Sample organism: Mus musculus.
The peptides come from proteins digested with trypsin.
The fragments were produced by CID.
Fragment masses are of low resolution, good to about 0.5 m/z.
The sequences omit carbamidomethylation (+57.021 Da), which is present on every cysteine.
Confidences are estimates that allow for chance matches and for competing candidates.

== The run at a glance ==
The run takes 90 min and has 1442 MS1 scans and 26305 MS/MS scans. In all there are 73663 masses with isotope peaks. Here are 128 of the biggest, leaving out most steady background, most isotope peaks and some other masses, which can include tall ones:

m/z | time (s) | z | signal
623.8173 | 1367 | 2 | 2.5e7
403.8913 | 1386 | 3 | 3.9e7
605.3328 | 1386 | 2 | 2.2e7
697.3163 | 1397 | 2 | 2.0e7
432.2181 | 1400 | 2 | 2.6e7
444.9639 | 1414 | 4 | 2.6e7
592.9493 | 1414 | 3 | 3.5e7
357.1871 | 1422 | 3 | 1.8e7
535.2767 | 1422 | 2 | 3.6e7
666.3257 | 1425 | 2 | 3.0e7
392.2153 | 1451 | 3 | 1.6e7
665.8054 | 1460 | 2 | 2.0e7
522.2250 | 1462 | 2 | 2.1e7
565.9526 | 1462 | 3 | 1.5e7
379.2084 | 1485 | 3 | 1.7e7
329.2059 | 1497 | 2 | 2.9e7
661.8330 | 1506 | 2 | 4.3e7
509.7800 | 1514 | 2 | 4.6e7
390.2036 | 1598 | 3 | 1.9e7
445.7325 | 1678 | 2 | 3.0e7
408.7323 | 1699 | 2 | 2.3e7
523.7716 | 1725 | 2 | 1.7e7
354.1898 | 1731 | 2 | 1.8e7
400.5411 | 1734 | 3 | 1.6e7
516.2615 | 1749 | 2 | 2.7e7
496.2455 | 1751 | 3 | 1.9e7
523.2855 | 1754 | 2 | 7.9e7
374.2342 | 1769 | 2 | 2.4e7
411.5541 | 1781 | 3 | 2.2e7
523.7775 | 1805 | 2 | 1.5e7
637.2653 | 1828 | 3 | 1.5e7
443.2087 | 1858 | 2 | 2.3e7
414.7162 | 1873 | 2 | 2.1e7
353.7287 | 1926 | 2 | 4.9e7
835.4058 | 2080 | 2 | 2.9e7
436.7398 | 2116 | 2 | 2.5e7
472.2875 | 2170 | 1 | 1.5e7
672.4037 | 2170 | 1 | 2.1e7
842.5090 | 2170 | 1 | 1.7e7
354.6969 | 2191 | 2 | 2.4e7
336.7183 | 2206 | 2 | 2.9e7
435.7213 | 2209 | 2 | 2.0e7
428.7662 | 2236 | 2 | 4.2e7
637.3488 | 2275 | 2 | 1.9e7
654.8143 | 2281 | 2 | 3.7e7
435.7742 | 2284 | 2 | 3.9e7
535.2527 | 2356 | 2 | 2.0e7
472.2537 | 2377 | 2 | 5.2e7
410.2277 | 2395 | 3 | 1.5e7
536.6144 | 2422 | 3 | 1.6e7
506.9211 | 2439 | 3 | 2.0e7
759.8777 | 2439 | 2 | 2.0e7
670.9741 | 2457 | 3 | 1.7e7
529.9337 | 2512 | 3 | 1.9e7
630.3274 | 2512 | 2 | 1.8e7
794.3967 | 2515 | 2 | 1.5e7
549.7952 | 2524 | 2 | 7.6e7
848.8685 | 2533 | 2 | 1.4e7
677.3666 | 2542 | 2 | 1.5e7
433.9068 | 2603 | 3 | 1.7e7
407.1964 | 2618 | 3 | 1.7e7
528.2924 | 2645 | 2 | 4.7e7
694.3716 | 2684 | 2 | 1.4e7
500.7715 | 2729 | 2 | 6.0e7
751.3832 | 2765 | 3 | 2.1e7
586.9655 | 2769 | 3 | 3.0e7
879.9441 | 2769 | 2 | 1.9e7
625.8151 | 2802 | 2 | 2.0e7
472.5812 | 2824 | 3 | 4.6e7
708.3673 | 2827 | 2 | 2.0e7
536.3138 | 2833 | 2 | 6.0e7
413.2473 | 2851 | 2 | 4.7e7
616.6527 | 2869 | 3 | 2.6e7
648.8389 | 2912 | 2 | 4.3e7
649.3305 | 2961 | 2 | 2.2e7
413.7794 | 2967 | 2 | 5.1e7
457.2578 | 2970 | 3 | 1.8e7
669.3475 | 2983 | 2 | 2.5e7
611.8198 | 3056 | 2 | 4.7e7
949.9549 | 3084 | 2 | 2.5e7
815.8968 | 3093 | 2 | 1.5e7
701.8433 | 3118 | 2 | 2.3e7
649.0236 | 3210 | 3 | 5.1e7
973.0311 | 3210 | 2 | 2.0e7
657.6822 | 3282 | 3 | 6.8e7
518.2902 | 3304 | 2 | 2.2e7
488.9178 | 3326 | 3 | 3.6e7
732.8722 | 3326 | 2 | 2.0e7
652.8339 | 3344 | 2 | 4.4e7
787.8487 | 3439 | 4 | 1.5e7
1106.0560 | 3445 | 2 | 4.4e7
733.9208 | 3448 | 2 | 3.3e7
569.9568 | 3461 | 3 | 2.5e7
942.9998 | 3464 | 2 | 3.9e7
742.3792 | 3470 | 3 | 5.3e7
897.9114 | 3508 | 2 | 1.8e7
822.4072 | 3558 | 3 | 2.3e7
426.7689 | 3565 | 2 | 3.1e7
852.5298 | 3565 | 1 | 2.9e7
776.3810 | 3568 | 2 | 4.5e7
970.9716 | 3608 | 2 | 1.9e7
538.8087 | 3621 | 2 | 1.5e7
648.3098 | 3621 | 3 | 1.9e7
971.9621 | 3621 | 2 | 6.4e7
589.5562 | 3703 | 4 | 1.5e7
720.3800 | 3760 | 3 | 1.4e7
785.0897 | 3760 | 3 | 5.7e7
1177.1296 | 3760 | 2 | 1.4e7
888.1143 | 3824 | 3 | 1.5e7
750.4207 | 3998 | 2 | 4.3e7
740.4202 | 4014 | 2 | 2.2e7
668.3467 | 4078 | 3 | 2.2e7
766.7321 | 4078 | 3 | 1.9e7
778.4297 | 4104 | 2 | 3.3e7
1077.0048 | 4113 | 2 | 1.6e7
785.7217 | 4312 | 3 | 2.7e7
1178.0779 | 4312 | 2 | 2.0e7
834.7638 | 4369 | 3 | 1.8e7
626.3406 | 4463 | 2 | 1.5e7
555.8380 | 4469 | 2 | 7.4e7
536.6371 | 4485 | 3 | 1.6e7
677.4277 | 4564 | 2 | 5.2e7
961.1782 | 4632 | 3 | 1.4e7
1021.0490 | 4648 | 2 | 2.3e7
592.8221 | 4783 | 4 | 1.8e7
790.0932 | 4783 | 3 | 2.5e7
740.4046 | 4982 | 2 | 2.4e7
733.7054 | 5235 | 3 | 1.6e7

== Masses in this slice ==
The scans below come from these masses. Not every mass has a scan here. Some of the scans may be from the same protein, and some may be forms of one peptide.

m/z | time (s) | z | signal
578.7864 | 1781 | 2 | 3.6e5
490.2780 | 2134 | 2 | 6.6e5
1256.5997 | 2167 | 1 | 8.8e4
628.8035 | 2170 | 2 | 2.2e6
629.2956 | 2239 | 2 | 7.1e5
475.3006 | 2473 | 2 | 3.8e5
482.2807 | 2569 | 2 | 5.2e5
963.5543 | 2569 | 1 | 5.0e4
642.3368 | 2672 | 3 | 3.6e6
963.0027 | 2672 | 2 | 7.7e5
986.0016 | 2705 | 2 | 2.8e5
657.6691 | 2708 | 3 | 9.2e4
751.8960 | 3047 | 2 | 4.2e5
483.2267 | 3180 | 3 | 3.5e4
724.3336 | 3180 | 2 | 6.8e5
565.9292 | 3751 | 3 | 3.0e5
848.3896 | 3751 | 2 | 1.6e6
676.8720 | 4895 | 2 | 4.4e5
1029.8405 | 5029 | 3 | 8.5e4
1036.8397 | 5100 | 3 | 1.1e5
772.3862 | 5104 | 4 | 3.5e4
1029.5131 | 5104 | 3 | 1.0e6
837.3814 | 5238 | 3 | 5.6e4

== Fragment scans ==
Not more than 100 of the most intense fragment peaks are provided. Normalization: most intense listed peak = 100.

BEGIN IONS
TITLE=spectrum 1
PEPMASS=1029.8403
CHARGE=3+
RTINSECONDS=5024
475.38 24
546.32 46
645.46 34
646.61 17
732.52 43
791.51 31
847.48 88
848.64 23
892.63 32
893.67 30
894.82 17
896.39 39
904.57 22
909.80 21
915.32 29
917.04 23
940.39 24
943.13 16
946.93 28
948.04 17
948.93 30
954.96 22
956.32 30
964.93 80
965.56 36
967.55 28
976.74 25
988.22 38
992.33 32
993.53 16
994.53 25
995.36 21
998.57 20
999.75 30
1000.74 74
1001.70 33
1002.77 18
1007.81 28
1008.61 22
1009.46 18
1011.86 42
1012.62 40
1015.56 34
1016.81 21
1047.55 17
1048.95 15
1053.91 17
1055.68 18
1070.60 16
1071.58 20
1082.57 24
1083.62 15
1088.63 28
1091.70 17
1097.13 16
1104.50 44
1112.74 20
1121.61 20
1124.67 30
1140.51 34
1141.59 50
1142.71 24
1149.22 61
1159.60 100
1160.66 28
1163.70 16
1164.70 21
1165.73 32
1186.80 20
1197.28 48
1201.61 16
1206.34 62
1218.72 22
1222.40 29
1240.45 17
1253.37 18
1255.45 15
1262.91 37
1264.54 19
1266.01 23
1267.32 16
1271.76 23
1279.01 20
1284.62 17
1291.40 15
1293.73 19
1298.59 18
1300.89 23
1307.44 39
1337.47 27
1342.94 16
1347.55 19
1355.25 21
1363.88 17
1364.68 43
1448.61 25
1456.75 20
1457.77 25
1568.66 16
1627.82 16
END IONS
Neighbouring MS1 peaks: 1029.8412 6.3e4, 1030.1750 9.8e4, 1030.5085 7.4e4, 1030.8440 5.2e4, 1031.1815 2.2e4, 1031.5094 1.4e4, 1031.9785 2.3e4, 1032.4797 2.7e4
Interpretation: LITWYNPLSAPELELDQAGEN[+0.9840]SVANWR (0.98)
Fragment matches: 1159.60 [b(10)] | 847.48 [y(7)] | 964.93 [y(17)^2] | 1000.74 [y(18)^2] | 1206.34 [y(22)^2] | 1149.22 [y(21)^2] | 546.32 [y(4)] | 1104.50 [y(10)] | 732.52 [y(6)] | 1307.44 [b(24)^2] | 1262.91 [b(23)-H2O^2] | 645.46 [y(5)] | 791.51 [b(6)] | 1222.40 [b(22)^2] | 1160.66 [b(10)+i] | 1088.63 [b(9)] | 475.38 [y(3)] | 848.64 [y(7)+i] | 1271.76 [b(23)^2] | 1071.58 [b(9)-NH3] | 1347.55 [y(12)] | 646.61 [y(5)+i] | 1070.60 [b(9)-H2O] | 1627.82 [b(14)]

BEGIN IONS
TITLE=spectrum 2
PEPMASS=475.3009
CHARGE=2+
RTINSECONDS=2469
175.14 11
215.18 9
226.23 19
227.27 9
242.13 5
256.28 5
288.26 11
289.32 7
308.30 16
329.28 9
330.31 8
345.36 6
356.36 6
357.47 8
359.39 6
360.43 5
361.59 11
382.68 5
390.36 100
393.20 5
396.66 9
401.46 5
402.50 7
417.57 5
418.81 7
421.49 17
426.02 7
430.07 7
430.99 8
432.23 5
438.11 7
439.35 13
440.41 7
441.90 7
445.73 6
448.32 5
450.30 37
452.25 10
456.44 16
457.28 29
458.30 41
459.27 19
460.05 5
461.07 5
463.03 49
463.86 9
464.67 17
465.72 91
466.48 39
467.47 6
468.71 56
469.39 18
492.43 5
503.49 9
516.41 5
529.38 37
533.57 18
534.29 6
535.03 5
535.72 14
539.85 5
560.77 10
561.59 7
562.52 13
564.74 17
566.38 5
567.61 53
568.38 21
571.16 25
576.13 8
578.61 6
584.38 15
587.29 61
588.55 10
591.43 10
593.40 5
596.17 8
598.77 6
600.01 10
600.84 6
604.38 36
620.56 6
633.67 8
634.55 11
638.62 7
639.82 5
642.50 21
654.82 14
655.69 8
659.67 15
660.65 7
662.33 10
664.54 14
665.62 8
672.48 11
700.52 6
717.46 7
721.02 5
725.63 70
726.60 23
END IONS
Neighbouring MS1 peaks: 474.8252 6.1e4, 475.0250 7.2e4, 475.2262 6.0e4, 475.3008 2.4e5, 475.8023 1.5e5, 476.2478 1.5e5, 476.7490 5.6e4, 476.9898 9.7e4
Interpretation: LGHIAVALR (0.99)
Fragment matches: 390.36 [y(7)^2] | 458.30 [y(4)] | 529.38 [y(5)] | 642.50 [y(6)] | 421.49 [b(4)] | 308.30 [b(3)] | 175.14 [y(1)] | 288.26 [y(2)] | 591.43 [b(6)] | 662.33 [b(7)] | 359.39 [y(3)] | 492.43 [b(5)]

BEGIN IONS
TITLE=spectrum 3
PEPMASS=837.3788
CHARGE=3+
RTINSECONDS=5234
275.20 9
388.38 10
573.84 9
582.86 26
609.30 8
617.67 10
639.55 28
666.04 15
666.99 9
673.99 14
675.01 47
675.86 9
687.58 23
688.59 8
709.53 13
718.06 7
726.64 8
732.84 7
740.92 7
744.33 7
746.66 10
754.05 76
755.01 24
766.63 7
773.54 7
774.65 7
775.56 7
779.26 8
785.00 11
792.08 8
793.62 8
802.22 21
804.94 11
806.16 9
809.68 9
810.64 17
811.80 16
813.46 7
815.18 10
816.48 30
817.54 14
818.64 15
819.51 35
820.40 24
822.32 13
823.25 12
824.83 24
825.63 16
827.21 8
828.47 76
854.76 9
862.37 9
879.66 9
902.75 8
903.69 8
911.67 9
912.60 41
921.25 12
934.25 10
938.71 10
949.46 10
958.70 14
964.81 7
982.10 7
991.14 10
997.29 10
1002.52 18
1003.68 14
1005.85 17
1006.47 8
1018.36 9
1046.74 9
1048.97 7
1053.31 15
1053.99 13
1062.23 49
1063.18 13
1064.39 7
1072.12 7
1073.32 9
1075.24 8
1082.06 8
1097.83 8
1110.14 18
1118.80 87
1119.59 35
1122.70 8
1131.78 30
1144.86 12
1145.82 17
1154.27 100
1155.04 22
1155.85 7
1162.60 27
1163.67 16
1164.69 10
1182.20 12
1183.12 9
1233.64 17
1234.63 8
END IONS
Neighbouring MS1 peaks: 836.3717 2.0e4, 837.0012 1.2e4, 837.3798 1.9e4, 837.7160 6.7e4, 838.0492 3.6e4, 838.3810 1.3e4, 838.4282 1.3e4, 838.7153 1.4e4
Interpretation: MFNEHGM[+15.9949]ETALACWEWLLAGK (0.55); M[+15.9949]FNEHGMETALACWEWLLAGK (0.45)
Fragment matches (top candidate): 1154.27 [b(19)^2] | 1118.80 [b(18)^2] | 1062.23 [b(17)^2] | 675.01 [b(12)^2] | 912.60 [b(15)^2] | 816.48 [y(7)] | 639.55 [b(11)^2] | 1162.60 [y(9)] | 582.86 [b(10)^2] | 687.58 [y(6)] | 1002.52 [y(8)] | 1233.64 [y(10)] | 1163.67 [y(9)+i] | 673.99 [y(11)^2] | 817.54 [y(7)+i] | 1003.68 [y(8)+i] | 709.53 [y(12)^2] | 388.38 [y(4)] | 275.20 [y(3)] | 1234.63 [y(10)+i] | 688.59 [y(6)+i]

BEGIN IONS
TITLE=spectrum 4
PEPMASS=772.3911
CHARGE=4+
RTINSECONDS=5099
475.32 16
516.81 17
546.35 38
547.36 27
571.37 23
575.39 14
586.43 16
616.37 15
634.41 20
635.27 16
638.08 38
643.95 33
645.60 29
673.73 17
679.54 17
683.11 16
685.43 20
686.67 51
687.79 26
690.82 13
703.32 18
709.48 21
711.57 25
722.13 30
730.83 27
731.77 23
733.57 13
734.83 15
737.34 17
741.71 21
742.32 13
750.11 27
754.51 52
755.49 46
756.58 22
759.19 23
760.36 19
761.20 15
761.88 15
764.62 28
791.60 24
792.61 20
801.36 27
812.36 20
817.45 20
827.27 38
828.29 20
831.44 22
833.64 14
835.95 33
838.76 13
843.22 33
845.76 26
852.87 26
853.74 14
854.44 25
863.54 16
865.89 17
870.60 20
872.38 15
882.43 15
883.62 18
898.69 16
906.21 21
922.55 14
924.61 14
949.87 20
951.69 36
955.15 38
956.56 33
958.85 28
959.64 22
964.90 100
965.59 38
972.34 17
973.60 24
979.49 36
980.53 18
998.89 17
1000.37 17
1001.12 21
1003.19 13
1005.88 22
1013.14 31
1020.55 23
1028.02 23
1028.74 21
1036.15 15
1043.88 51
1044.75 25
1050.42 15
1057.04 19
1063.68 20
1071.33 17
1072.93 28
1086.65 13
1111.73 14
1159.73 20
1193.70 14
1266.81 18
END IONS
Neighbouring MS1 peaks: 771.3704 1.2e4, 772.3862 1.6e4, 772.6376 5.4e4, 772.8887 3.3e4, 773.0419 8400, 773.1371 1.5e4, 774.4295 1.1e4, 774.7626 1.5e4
Against scan 1, this peptide measures about 0.96 Da lighter. Shared peaks include that scan's b(10), y(3), y(4) and y(17)^2.
Interpretation: LITWYNPLSAPELELDQAGENSVANWR (0.90)
Fragment matches: 964.90 [y(17)^2] | 1043.88 [y(19)^2] | 546.35 [y(4)] | 750.11 [b(13)^2] | 1028.02 [b(18)^2] | 1159.73 [b(10)] | 475.32 [y(3)]

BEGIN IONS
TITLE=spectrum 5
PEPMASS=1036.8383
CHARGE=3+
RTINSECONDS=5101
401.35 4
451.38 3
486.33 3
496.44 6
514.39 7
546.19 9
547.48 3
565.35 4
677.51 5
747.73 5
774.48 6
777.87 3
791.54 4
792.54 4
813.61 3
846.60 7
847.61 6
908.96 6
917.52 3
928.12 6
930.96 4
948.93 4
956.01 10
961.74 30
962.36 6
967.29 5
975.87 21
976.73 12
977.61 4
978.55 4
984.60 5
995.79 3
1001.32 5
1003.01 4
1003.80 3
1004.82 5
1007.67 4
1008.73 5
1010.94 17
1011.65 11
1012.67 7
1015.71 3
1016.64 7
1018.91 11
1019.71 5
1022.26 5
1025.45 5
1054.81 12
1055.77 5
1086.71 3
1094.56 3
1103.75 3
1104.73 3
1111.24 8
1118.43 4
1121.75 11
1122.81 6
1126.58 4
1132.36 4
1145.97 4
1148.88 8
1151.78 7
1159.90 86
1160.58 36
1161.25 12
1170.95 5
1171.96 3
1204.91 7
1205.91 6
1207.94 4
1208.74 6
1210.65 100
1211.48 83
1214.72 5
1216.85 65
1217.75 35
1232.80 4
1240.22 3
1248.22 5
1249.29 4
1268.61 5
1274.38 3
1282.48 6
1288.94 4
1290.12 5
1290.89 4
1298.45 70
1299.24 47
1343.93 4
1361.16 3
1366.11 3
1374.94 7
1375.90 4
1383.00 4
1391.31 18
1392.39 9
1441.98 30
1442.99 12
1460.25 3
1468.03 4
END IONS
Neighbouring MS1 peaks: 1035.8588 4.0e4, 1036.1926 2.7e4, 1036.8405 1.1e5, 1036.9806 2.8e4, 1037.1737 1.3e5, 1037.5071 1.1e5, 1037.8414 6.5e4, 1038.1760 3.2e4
Interpretation: LITWYNPLSAPELELDQAGENSVANWR, carrying a sodium ion in place of a proton (+21.982 Da) at an undetermined site (0.40)
Fragment matches: 1159.90 [b(10) or y(21)^2] | 1298.45 [y(23)^2] | 1216.85 [y(22)^2] | 1441.98 [y(25)^2] | 975.87 [y(17)^2] | 1391.31 [y(24)^2] | 1010.94 [y(18)^2] | 1054.81 [y(9) or y(19)^2] | 1111.24 [y(20)^2] | 514.39 [b(4)] | 846.60 [y(7)] | 677.51 [b(5)] | 791.54 [b(6)]

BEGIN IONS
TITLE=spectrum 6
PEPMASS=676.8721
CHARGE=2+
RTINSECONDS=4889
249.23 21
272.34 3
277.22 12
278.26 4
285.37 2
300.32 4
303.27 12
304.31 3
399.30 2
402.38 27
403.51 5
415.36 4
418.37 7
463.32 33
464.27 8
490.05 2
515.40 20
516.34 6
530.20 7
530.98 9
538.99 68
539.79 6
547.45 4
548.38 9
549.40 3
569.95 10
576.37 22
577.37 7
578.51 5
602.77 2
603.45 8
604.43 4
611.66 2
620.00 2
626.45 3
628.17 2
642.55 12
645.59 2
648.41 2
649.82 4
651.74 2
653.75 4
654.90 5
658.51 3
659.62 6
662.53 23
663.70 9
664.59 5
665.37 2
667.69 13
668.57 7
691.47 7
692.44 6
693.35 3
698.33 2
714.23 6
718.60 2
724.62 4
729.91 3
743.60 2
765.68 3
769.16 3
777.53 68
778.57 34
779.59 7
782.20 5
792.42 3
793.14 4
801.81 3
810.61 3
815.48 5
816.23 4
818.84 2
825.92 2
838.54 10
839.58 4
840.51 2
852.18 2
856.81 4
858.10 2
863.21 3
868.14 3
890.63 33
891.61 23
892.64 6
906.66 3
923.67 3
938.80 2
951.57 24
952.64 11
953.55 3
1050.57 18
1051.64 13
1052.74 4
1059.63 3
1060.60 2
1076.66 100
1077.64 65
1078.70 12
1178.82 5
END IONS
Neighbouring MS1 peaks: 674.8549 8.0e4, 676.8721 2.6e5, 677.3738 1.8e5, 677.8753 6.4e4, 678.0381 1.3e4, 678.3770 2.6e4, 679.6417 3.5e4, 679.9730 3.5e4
Interpretation: YIWIDFLVQR (0.99)
Fragment matches: 1076.66 [y(8)] | 538.99 [y(8)^2] | 777.53 [y(6)] | 1077.64 [y(8)+i] | 778.57 [y(6)+i] | 463.32 [b(3)] | 890.63 [y(7)] | 402.38 [y(3)] | 951.57 [b(7)] | 662.53 [y(5)] | 891.61 [y(7)+i] | 576.37 [b(4)] | 249.23 [a(2)] | 515.40 [y(4)] | 1050.57 [b(8)] | 1051.64 [b(8)+i] | 277.22 [b(2)] | 303.27 [y(2)] | 952.64 [b(7)+i] | 838.54 [b(6)] | 663.70 [y(5)+i] | 548.38 [a(4)] | 464.27 [b(3)+i] | 691.47 [b(5)] | 577.37 [b(4)+i] | 516.34 [y(4)+i] | 1178.82 [b(9)] | 403.51 [y(3)+i] | 839.58 [b(6)+i] | 1059.63 [y(8)-NH3] | 1060.60 [y(8)-NH3+i]

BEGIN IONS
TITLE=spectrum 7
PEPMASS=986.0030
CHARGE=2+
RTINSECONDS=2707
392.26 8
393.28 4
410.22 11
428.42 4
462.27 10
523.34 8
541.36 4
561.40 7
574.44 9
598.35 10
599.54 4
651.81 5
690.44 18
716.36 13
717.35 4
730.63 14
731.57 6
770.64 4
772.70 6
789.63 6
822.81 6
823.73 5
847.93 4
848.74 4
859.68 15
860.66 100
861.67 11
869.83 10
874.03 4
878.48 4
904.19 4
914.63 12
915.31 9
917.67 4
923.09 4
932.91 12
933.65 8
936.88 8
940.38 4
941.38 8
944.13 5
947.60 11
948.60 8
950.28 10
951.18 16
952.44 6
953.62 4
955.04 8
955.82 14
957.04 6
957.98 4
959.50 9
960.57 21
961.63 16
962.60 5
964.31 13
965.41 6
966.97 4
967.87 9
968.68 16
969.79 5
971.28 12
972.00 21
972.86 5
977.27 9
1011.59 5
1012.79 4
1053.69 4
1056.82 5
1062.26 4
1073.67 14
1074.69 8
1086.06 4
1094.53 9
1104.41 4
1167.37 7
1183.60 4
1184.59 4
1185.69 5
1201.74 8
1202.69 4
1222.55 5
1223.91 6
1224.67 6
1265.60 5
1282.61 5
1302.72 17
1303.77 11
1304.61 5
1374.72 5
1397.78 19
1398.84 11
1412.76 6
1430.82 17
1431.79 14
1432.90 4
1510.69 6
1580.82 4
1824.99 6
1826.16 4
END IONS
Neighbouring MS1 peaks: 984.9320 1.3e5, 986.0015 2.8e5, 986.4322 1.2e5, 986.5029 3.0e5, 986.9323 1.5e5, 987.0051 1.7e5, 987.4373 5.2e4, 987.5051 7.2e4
Interpretation: [-17.0265]-QNTTLGATQLTERPACVK (0.99)
Fragment matches: 960.57 [y(8)] | 1397.78 [b(13)] | 1430.82 [y(13)] | 1302.72 [y(11)] | 961.63 [y(8)+i] | 859.68 [y(7)] | 730.63 [y(6)] | 1073.67 [y(9)] | 1431.79 [y(13)+i] | 410.22 [b(4)-H2O] | 1303.77 [y(11)+i] | 1398.84 [b(13)+i] | 598.35 [b(6)] | 1094.53 [b(11)-H2O] | 977.27 [p-H2O^2] | 574.44 [y(5)] | 1074.69 [y(9)+i] | 1201.74 [y(10)] | 523.34 [b(5)-H2O] | 731.57 [y(6)+i] | 1224.67 [b(12)-NH3] | 1412.76 [y(13)-H2O] | 1824.99 [b(17)] | 1011.59 [b(10)] | 1183.60 [y(10)-H2O] | 541.36 [b(5)] | 1826.16 [b(17)+i] | 599.54 [b(6)+i] | 1202.69 [y(10)+i] | 1012.79 [b(10)+i]

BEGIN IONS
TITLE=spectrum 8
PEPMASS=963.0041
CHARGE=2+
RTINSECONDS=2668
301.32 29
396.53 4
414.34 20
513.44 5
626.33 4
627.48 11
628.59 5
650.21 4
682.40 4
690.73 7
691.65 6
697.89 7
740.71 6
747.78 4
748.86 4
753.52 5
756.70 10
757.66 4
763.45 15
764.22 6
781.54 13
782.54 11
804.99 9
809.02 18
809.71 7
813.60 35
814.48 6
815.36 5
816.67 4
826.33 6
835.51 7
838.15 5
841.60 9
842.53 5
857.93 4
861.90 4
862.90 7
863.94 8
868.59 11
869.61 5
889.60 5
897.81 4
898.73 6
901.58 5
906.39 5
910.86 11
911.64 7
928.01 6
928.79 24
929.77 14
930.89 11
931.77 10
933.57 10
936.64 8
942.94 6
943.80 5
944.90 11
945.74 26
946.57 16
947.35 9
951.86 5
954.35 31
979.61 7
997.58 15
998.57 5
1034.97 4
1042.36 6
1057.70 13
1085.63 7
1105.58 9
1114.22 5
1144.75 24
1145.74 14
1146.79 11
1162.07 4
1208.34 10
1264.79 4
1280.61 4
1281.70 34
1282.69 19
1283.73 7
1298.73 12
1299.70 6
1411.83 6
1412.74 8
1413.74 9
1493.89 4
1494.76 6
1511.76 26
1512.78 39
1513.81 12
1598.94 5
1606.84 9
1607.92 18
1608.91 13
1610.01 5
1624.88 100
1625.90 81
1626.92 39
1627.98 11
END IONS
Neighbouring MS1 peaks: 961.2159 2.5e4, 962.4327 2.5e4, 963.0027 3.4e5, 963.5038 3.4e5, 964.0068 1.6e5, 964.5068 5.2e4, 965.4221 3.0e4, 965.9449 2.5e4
Interpretation: ISVTNEHSESTLNVLPGK (0.99)
Fragment matches: 1624.88 [b(15)] | 1625.90 [y(15)] | 1626.92 [y(15)+i] | 813.60 [y(15)^2] | 1281.70 [y(12)] | 954.35 [p-H2O^2] | 301.32 [y(3)] | 1511.76 [b(14)] | 928.79 [y(9)] | 1144.75 [y(11)] | 414.34 [y(4)] | 1282.69 [y(12)+i] | 1607.92 [b(15)-NH3 or y(15)-H2O] | 763.45 [b(7)-H2O] | 997.58 [b(9)] | 1145.74 [y(11)+i] | 929.77 [y(9)+i] | 1057.70 [y(10)] | 781.54 [b(7)] | 1298.73 [b(12)] | 627.48 [y(6)] | 868.59 [b(8)] | 756.70 [b(14)^2] | 841.60 [y(8)] | 1606.84 [b(15)-H2O] | 1413.74 [b(13)+i] | 1412.74 [b(13)] | 979.61 [b(9)-H2O] | 1494.76 [b(14)-NH3] | 740.71 [y(7)] | 1299.70 [b(12)+i] | 628.59 [y(6)+i] | 869.61 [b(8)+i] | 753.52 [a(7)] | 513.44 [y(5)] | 842.53 [y(8)+i] | 998.57 [b(9)+i] | 1264.79 [y(12)-NH3] | 1493.89 [b(14)-H2O] | 626.33 [b(6)-H2O]

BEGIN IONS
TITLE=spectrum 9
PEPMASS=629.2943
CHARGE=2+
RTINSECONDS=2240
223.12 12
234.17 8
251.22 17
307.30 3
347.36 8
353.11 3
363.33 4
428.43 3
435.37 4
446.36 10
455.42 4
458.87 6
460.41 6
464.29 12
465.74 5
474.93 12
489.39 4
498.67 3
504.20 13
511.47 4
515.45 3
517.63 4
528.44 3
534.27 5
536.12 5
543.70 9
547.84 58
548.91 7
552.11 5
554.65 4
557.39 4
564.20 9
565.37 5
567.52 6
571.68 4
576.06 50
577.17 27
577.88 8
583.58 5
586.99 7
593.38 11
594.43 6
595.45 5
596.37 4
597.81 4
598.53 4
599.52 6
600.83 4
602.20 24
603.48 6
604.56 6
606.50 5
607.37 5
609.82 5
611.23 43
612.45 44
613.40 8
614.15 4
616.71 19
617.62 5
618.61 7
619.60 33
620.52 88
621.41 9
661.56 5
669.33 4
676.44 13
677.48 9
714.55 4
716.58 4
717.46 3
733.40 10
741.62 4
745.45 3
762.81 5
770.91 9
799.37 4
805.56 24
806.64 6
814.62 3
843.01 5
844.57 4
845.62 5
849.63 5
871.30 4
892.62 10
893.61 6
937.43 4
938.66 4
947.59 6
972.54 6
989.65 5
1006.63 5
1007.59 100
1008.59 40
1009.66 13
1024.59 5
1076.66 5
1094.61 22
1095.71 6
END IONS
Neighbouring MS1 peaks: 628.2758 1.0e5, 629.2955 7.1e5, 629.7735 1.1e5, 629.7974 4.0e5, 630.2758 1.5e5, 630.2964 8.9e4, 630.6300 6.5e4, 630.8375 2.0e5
Interpretation: YSN[+0.9840]SEESLLSK (0.99)
Fragment matches: 1007.59 [y(9)] | 620.52 [p-H2O^2] | 547.84 [y(10)^2] | 1008.59 [y(9)+i] | 805.56 [y(7)] | 1094.61 [y(10)] | 251.22 [b(2)] | 676.44 [y(6)] | 223.12 [a(2)] | 892.62 [y(8)] | 564.20 [b(5)-H2O] | 347.36 [y(3)] | 893.61 [y(8)+i] | 460.41 [y(4)] | 1095.71 [y(10)+i] | 806.64 [y(7)+i] | 1006.63 [b(9)-H2O] | 989.65 [y(9)-H2O] | 1024.59 [b(9)] | 1076.66 [y(10)-H2O]

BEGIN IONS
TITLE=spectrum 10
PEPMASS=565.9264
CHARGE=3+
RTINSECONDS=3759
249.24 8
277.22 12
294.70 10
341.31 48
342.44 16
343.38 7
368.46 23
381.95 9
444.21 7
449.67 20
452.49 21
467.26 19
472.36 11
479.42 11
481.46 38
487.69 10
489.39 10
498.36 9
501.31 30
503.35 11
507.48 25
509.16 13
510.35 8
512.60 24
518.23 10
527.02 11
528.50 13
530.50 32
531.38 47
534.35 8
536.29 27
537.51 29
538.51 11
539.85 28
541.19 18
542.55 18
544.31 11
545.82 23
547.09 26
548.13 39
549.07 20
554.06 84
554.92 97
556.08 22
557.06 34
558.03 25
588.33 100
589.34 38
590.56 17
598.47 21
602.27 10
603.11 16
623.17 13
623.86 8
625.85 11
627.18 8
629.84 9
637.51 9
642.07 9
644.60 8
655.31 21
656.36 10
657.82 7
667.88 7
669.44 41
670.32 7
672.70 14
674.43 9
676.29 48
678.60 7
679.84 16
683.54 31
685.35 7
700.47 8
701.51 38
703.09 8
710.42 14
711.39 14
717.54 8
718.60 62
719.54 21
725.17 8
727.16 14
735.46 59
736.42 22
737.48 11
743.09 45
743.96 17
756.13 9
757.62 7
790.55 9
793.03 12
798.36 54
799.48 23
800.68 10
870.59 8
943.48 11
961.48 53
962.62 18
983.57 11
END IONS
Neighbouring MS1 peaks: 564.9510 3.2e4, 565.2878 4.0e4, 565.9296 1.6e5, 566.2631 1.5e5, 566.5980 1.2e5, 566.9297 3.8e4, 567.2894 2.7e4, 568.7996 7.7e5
Interpretation: IYSTAFDYFSCPPK (0.99)
Fragment matches: 588.33 [y(5)] | 554.92 [b(9)^2] | 735.46 [y(6)] | 798.36 [b(7)] | 961.48 [b(8)] | 341.31 [y(3)] | 669.44 [b(11)-H2O^2] | 481.46 [b(8)^2] | 589.34 [y(5)+i] | 501.31 [y(4)] | 536.29 [b(5)] | 507.48 [y(8)^2] | 799.48 [b(7)+i] | 736.42 [y(6)+i] | 598.47 [b(10)^2] | 449.67 [y(7)^2] | 962.62 [b(8)+i] | 710.42 [y(12)^2] | 727.16 [b(12)^2] | 277.22 [b(2)] | 943.48 [b(8)-H2O] | 249.24 [a(2)] | 657.82 [y(11)-H2O^2] | 678.60 [b(11)^2]

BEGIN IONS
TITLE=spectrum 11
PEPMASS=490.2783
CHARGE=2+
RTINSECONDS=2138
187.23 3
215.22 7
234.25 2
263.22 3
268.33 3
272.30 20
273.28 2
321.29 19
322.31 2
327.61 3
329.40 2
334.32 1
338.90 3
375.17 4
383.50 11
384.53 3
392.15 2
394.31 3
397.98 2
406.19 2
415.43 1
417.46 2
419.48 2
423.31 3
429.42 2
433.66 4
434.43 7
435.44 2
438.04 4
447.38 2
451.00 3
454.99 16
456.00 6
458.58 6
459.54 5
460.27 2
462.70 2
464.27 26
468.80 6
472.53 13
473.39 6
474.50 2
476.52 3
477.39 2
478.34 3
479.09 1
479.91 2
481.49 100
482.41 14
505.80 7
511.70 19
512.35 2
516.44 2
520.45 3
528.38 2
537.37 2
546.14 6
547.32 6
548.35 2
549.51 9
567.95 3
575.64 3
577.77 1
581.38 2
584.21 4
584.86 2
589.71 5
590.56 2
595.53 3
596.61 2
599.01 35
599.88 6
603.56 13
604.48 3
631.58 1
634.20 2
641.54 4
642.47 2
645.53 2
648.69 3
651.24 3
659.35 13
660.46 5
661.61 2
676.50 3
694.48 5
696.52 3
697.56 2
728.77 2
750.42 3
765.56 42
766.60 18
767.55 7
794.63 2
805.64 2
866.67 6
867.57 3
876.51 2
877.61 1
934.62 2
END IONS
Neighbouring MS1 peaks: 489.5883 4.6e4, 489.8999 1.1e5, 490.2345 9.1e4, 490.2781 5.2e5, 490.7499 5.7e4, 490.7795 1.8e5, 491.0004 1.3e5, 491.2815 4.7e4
Interpretation: LTAM[+15.9949]LISSK (0.99)
Fragment matches: 481.49 [p-H2O^2] | 765.56 [y(7)] | 321.29 [y(3)] | 766.60 [y(7)+i] | 659.35 [b(6)] | 383.50 [y(7)^2] | 215.22 [b(2)] | 434.43 [y(4)] | 866.67 [y(8)] | 694.48 [y(6)] | 660.46 [b(6)+i] | 641.54 [b(6)-H2O] | 676.50 [y(6)-H2O] | 187.23 [a(2)] | 867.57 [y(8)+i] | 268.33 [b(3)-H2O] | 234.25 [y(2)] | 435.44 [y(4)+i] | 642.47 [b(6)-H2O+i]

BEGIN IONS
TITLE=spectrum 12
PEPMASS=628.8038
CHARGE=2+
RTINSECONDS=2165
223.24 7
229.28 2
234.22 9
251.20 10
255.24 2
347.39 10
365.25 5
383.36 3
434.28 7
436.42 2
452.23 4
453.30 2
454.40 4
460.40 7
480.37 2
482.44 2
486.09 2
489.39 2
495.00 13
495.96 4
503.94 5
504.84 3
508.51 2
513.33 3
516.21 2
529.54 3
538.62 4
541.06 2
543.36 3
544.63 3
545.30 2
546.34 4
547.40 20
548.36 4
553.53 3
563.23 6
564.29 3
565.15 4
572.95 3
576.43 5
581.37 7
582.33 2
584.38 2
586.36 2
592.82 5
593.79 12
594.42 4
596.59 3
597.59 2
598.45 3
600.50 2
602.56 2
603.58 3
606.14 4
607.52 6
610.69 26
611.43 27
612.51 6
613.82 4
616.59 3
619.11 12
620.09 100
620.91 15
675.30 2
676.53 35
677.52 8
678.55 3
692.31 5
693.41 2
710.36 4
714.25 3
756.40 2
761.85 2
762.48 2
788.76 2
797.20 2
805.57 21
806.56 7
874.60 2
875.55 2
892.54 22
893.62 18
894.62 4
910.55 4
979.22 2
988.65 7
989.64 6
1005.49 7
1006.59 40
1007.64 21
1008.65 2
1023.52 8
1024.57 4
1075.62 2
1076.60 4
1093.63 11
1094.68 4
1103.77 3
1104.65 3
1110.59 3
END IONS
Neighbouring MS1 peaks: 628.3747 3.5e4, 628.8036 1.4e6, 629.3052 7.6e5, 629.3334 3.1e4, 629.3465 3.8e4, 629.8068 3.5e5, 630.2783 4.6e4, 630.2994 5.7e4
Relative to scan 9, the neutral mass is about 0.98 Da lighter. Recurring here: that scan's b(2), y(3), y(4), y(6), y(7) and y(8).
Interpretation: YSNSEESLLSK (0.99)
Fragment matches: 620.09 [p-H2O^2] | 1006.59 [y(9)] | 676.53 [y(6)] | 892.54 [y(8)] | 1007.64 [y(9)+i] | 805.57 [y(7)] | 547.40 [y(5)] | 495.00 [y(9)-H2O^2] | 1093.63 [y(10)] | 347.39 [y(3)] | 251.20 [b(2)] | 234.22 [y(2)] | 677.52 [y(6)+i] | 1023.52 [b(9)] | 988.65 [y(9)-H2O] | 581.37 [b(5)] | 460.40 [y(4)] | 223.24 [a(2)] | 806.56 [y(7)+i] | 1005.49 [b(9)-H2O] | 434.28 [b(4)-H2O] | 563.23 [b(5)-H2O] | 365.25 [b(3)] | 692.31 [b(6)-H2O] | 548.36 [y(5)+i] | 1094.68 [y(10)+i] | 452.23 [b(4)] | 1024.57 [b(9)+i] | 1076.60 [y(10)-NH3] | 910.55 [b(8)] | 710.36 [b(6)] | 1110.59 [b(10)] | 875.55 [y(8)-NH3] | 582.33 [b(5)+i]

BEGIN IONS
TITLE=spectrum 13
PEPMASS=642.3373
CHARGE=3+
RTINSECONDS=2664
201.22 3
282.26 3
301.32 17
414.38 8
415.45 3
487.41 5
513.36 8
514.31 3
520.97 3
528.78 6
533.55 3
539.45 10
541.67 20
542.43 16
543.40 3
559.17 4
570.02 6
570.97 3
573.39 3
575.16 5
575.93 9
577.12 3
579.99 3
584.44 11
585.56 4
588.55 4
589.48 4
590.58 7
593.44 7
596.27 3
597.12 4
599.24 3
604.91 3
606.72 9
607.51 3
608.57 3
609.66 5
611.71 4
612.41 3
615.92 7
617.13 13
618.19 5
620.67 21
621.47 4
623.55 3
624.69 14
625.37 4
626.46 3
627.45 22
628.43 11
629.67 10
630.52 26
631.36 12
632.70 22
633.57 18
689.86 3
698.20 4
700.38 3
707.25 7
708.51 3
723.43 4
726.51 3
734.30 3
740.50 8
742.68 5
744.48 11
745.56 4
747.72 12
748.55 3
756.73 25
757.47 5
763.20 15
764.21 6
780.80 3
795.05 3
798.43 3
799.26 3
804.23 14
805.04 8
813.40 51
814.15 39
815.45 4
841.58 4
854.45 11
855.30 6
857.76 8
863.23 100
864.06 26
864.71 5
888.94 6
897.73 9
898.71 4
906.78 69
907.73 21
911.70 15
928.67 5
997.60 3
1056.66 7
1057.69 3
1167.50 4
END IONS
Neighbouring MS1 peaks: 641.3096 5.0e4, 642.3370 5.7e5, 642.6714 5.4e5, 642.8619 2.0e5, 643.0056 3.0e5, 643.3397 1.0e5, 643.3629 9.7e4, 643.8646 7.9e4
Same neutral mass as scan 8, in a different charge state and at about the same time. The peaks in common include that scan's b(14)^2, y(3), y(4), y(5), y(6), y(7), y(8) and y(9).
Interpretation: ISVTNEHSESTLNVLPGK (0.99)
Fragment matches: 863.23 [y(16)^2] | 906.78 [y(17)^2] | 813.40 [y(15)^2 or b(15)^2] | 756.73 [b(14)^2] | 627.45 [y(6)] | 301.32 [y(3)] | 763.20 [y(14)^2] | 584.44 [b(11)-H2O^2] | 628.43 [y(6)+i] | 575.93 [y(16)^3] | 513.36 [y(5)] | 740.50 [y(7)] | 414.38 [y(4)] | 928.67 [y(9)] | 841.58 [y(8)] | 514.31 [y(5)+i] | 201.22 [b(2)] | 997.60 [b(9)]

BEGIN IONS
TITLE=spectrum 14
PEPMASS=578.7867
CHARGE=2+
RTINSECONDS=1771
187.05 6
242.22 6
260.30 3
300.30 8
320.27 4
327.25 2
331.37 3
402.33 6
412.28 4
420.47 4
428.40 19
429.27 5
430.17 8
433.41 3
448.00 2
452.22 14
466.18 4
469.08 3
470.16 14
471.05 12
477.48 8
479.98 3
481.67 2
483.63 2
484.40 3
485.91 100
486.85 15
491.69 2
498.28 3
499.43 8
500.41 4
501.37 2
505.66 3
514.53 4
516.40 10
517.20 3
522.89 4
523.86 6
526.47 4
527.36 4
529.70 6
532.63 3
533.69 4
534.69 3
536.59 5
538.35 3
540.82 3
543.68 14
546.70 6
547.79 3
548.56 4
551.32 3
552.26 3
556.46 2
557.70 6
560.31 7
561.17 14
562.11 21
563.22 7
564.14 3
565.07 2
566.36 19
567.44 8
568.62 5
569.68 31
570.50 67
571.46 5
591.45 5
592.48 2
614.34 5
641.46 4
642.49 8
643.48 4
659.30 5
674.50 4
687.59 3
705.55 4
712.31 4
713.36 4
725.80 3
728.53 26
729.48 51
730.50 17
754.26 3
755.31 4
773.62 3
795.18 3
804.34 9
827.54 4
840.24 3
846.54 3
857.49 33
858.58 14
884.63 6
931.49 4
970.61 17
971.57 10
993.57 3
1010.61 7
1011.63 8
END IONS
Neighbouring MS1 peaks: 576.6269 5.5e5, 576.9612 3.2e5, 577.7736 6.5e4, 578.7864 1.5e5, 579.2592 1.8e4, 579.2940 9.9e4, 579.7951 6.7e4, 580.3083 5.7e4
Interpretation: SVLQYNSAM[+15.9949]K (0.99)
Fragment matches: 485.91 [y(8)^2] | 729.48 [y(6)] | 857.49 [y(7)] | 569.68 [p-H2O^2] | 566.36 [y(5)] | 428.40 [b(4)] | 970.61 [y(8)] | 730.50 [y(6)+i] | 858.58 [y(7)+i] | 452.22 [y(4)] | 971.57 [y(8)+i] | 300.30 [b(3)] | 567.44 [y(5)+i] | 1010.61 [b(9)] | 591.45 [b(5)] | 705.55 [b(6)] | 846.54 [b(8)-NH3] | 993.57 [b(9)-NH3] | 592.48 [b(5)+i]

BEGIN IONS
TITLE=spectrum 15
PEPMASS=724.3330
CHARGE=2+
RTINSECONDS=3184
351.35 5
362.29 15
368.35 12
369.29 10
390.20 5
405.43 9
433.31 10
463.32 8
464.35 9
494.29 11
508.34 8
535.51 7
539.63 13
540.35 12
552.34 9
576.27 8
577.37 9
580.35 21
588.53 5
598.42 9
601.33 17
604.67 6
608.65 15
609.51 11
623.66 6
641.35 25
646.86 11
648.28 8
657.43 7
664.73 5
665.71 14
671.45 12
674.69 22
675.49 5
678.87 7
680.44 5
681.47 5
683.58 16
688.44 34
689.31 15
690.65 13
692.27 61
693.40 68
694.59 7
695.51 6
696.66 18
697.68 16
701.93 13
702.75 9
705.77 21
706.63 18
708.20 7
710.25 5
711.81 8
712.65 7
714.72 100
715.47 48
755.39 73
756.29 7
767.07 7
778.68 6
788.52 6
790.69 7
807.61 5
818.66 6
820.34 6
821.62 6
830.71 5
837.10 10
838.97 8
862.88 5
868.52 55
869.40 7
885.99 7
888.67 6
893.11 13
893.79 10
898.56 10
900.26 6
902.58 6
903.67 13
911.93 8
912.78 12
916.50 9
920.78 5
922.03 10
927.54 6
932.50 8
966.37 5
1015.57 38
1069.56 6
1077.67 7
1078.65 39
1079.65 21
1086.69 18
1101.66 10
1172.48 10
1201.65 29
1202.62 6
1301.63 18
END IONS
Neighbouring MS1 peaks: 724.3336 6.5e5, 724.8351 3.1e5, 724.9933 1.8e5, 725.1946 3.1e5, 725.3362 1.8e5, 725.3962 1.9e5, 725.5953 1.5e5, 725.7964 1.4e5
Interpretation: VFDAFLNM[+15.9949]M[+15.9949]AEK (0.99)
Fragment matches: 755.39 [y(6)] | 693.40 [b(6)] | 868.52 [y(7)] | 1015.57 [y(8)] | 1201.65 [y(10)] | 641.35 [y(5)] | 580.35 [b(5)] | 1301.63 [b(11)] | 1086.69 [y(9)] | 601.33 [y(10)^2] | 362.29 [b(3)] | 494.29 [y(4)] | 1101.66 [b(9)] | 1172.48 [b(10)] | 433.31 [b(4)] | 552.34 [a(5)] | 508.34 [y(8)^2] | 756.29 [y(6)+i] | 694.59 [b(6)+i] | 869.40 [y(7)+i] | 1202.62 [y(10)+i] | 1069.56 [y(9)-NH3] | 807.61 [b(7)]

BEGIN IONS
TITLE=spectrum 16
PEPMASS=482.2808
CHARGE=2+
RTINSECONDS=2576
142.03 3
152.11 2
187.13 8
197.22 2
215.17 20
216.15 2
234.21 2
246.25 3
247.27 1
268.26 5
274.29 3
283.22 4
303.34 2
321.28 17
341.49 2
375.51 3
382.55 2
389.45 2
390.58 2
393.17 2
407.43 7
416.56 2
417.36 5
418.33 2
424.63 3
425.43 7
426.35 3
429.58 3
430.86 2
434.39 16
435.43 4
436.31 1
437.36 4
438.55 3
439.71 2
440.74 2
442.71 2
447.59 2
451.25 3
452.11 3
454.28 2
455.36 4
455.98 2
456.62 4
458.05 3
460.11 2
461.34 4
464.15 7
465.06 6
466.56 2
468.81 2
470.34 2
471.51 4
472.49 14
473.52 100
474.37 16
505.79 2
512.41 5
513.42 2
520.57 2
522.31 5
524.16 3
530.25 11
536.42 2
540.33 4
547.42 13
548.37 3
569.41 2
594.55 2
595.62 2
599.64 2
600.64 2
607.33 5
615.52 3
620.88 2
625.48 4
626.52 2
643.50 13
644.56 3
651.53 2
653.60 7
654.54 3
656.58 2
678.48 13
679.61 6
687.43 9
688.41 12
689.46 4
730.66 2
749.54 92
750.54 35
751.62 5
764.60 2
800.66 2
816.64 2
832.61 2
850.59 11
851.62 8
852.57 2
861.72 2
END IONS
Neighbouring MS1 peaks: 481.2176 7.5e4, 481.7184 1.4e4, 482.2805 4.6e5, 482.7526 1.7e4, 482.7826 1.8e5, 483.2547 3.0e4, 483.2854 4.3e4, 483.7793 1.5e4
Against scan 11, the neutral mass is about 16.00 Da lighter. The peaks in common include scan 11's b(2), y(3) and y(4). Moved by the same mass: scan 11's b(6) to 643.50, y(6) to 678.48, y(7) to 749.54, y(8) to 850.59.
Interpretation: LTAMLISSK (0.99)
Fragment matches: 473.52 [p-H2O^2] | 749.54 [y(7)] | 750.54 [y(7)+i] | 215.17 [b(2)] | 321.28 [y(3)] | 434.39 [y(4)] | 678.48 [y(6)] | 547.42 [y(5)] | 643.50 [b(6)] | 530.25 [b(5)] | 850.59 [y(8)] | 679.61 [y(6)+i] | 268.26 [b(3)-H2O] | 512.41 [b(5)-H2O] | 625.48 [b(6)-H2O] | 435.43 [y(4)+i] | 548.37 [y(5)+i] | 615.52 [a(6)] | 644.56 [b(6)+i] | 626.52 [b(6)-H2O+i] | 197.22 [b(2)-H2O] | 513.42 [b(5)-H2O+i]

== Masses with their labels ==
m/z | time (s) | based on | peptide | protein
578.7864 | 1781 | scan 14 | SVLQYNSAM[+15.9949]K | Pi4ka
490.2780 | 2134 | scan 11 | LTAM[+15.9949]LISSK | Pi4ka
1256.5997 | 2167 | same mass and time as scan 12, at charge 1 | YSNSEESLLSK | Pi4ka
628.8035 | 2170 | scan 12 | YSNSEESLLSK | Pi4ka
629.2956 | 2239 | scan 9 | YSN[+0.9840]SEESLLSK | Pi4ka
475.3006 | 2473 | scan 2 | LGHIAVALR | Pi4ka
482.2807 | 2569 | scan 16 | LTAMLISSK | Pi4ka
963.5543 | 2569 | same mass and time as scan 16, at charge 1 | LTAMLISSK | Pi4ka
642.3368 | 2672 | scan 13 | ISVTNEHSESTLNVLPGK | Pi4ka
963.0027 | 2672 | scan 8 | ISVTNEHSESTLNVLPGK | Pi4ka
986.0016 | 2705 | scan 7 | [-17.0265]-QNTTLGATQLTERPACVK | Pi4ka
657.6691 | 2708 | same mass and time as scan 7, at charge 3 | [-17.0265]-QNTTLGATQLTERPACVK | Pi4ka
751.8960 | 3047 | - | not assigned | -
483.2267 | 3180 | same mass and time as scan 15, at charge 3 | VFDAFLNM[+15.9949]M[+15.9949]AEK | Pi4ka
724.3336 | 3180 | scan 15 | VFDAFLNM[+15.9949]M[+15.9949]AEK | Pi4ka
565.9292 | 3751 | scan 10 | IYSTAFDYFSCPPK | Pi4ka
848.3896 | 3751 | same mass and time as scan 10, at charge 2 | IYSTAFDYFSCPPK | Pi4ka
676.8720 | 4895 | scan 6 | YIWIDFLVQR | Pi4ka
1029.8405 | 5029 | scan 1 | LITWYNPLSAPELELDQAGEN[+0.9840]SVANWR | Pi4ka
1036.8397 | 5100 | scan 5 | LITWYNPLSAPELELDQAGENSVANWR and a sodium ion in place of a proton (+21.982 Da), position not fixed by the fragments (only a guess) | Pi4ka, if the peptide is right
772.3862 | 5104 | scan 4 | LITWYNPLSAPELELDQAGENSVANWR | Pi4ka
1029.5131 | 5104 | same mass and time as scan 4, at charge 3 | LITWYNPLSAPELELDQAGENSVANWR | Pi4ka
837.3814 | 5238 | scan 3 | MFNEHGM[+15.9949]ETALACWEWLLAGK (site uncertain) | Pi4ka

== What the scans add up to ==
- Scans 1, 2, 3, 4, 6, 7, 8, 9, 10, 11, 12, 13, 14, 15 and 16: 11 peptides of Phosphatidylinositol 4-kinase alpha (Pi4ka, E9Q3L2). These scans cover residues 200-210, 541-558, 623-631, 846-855, 946-957, 1119-1136, 1199-1207, 1224-1244, 1299-1308, 1381-1394 and 1506-1532 of its 2105 residues. Scan 5 may belong here too.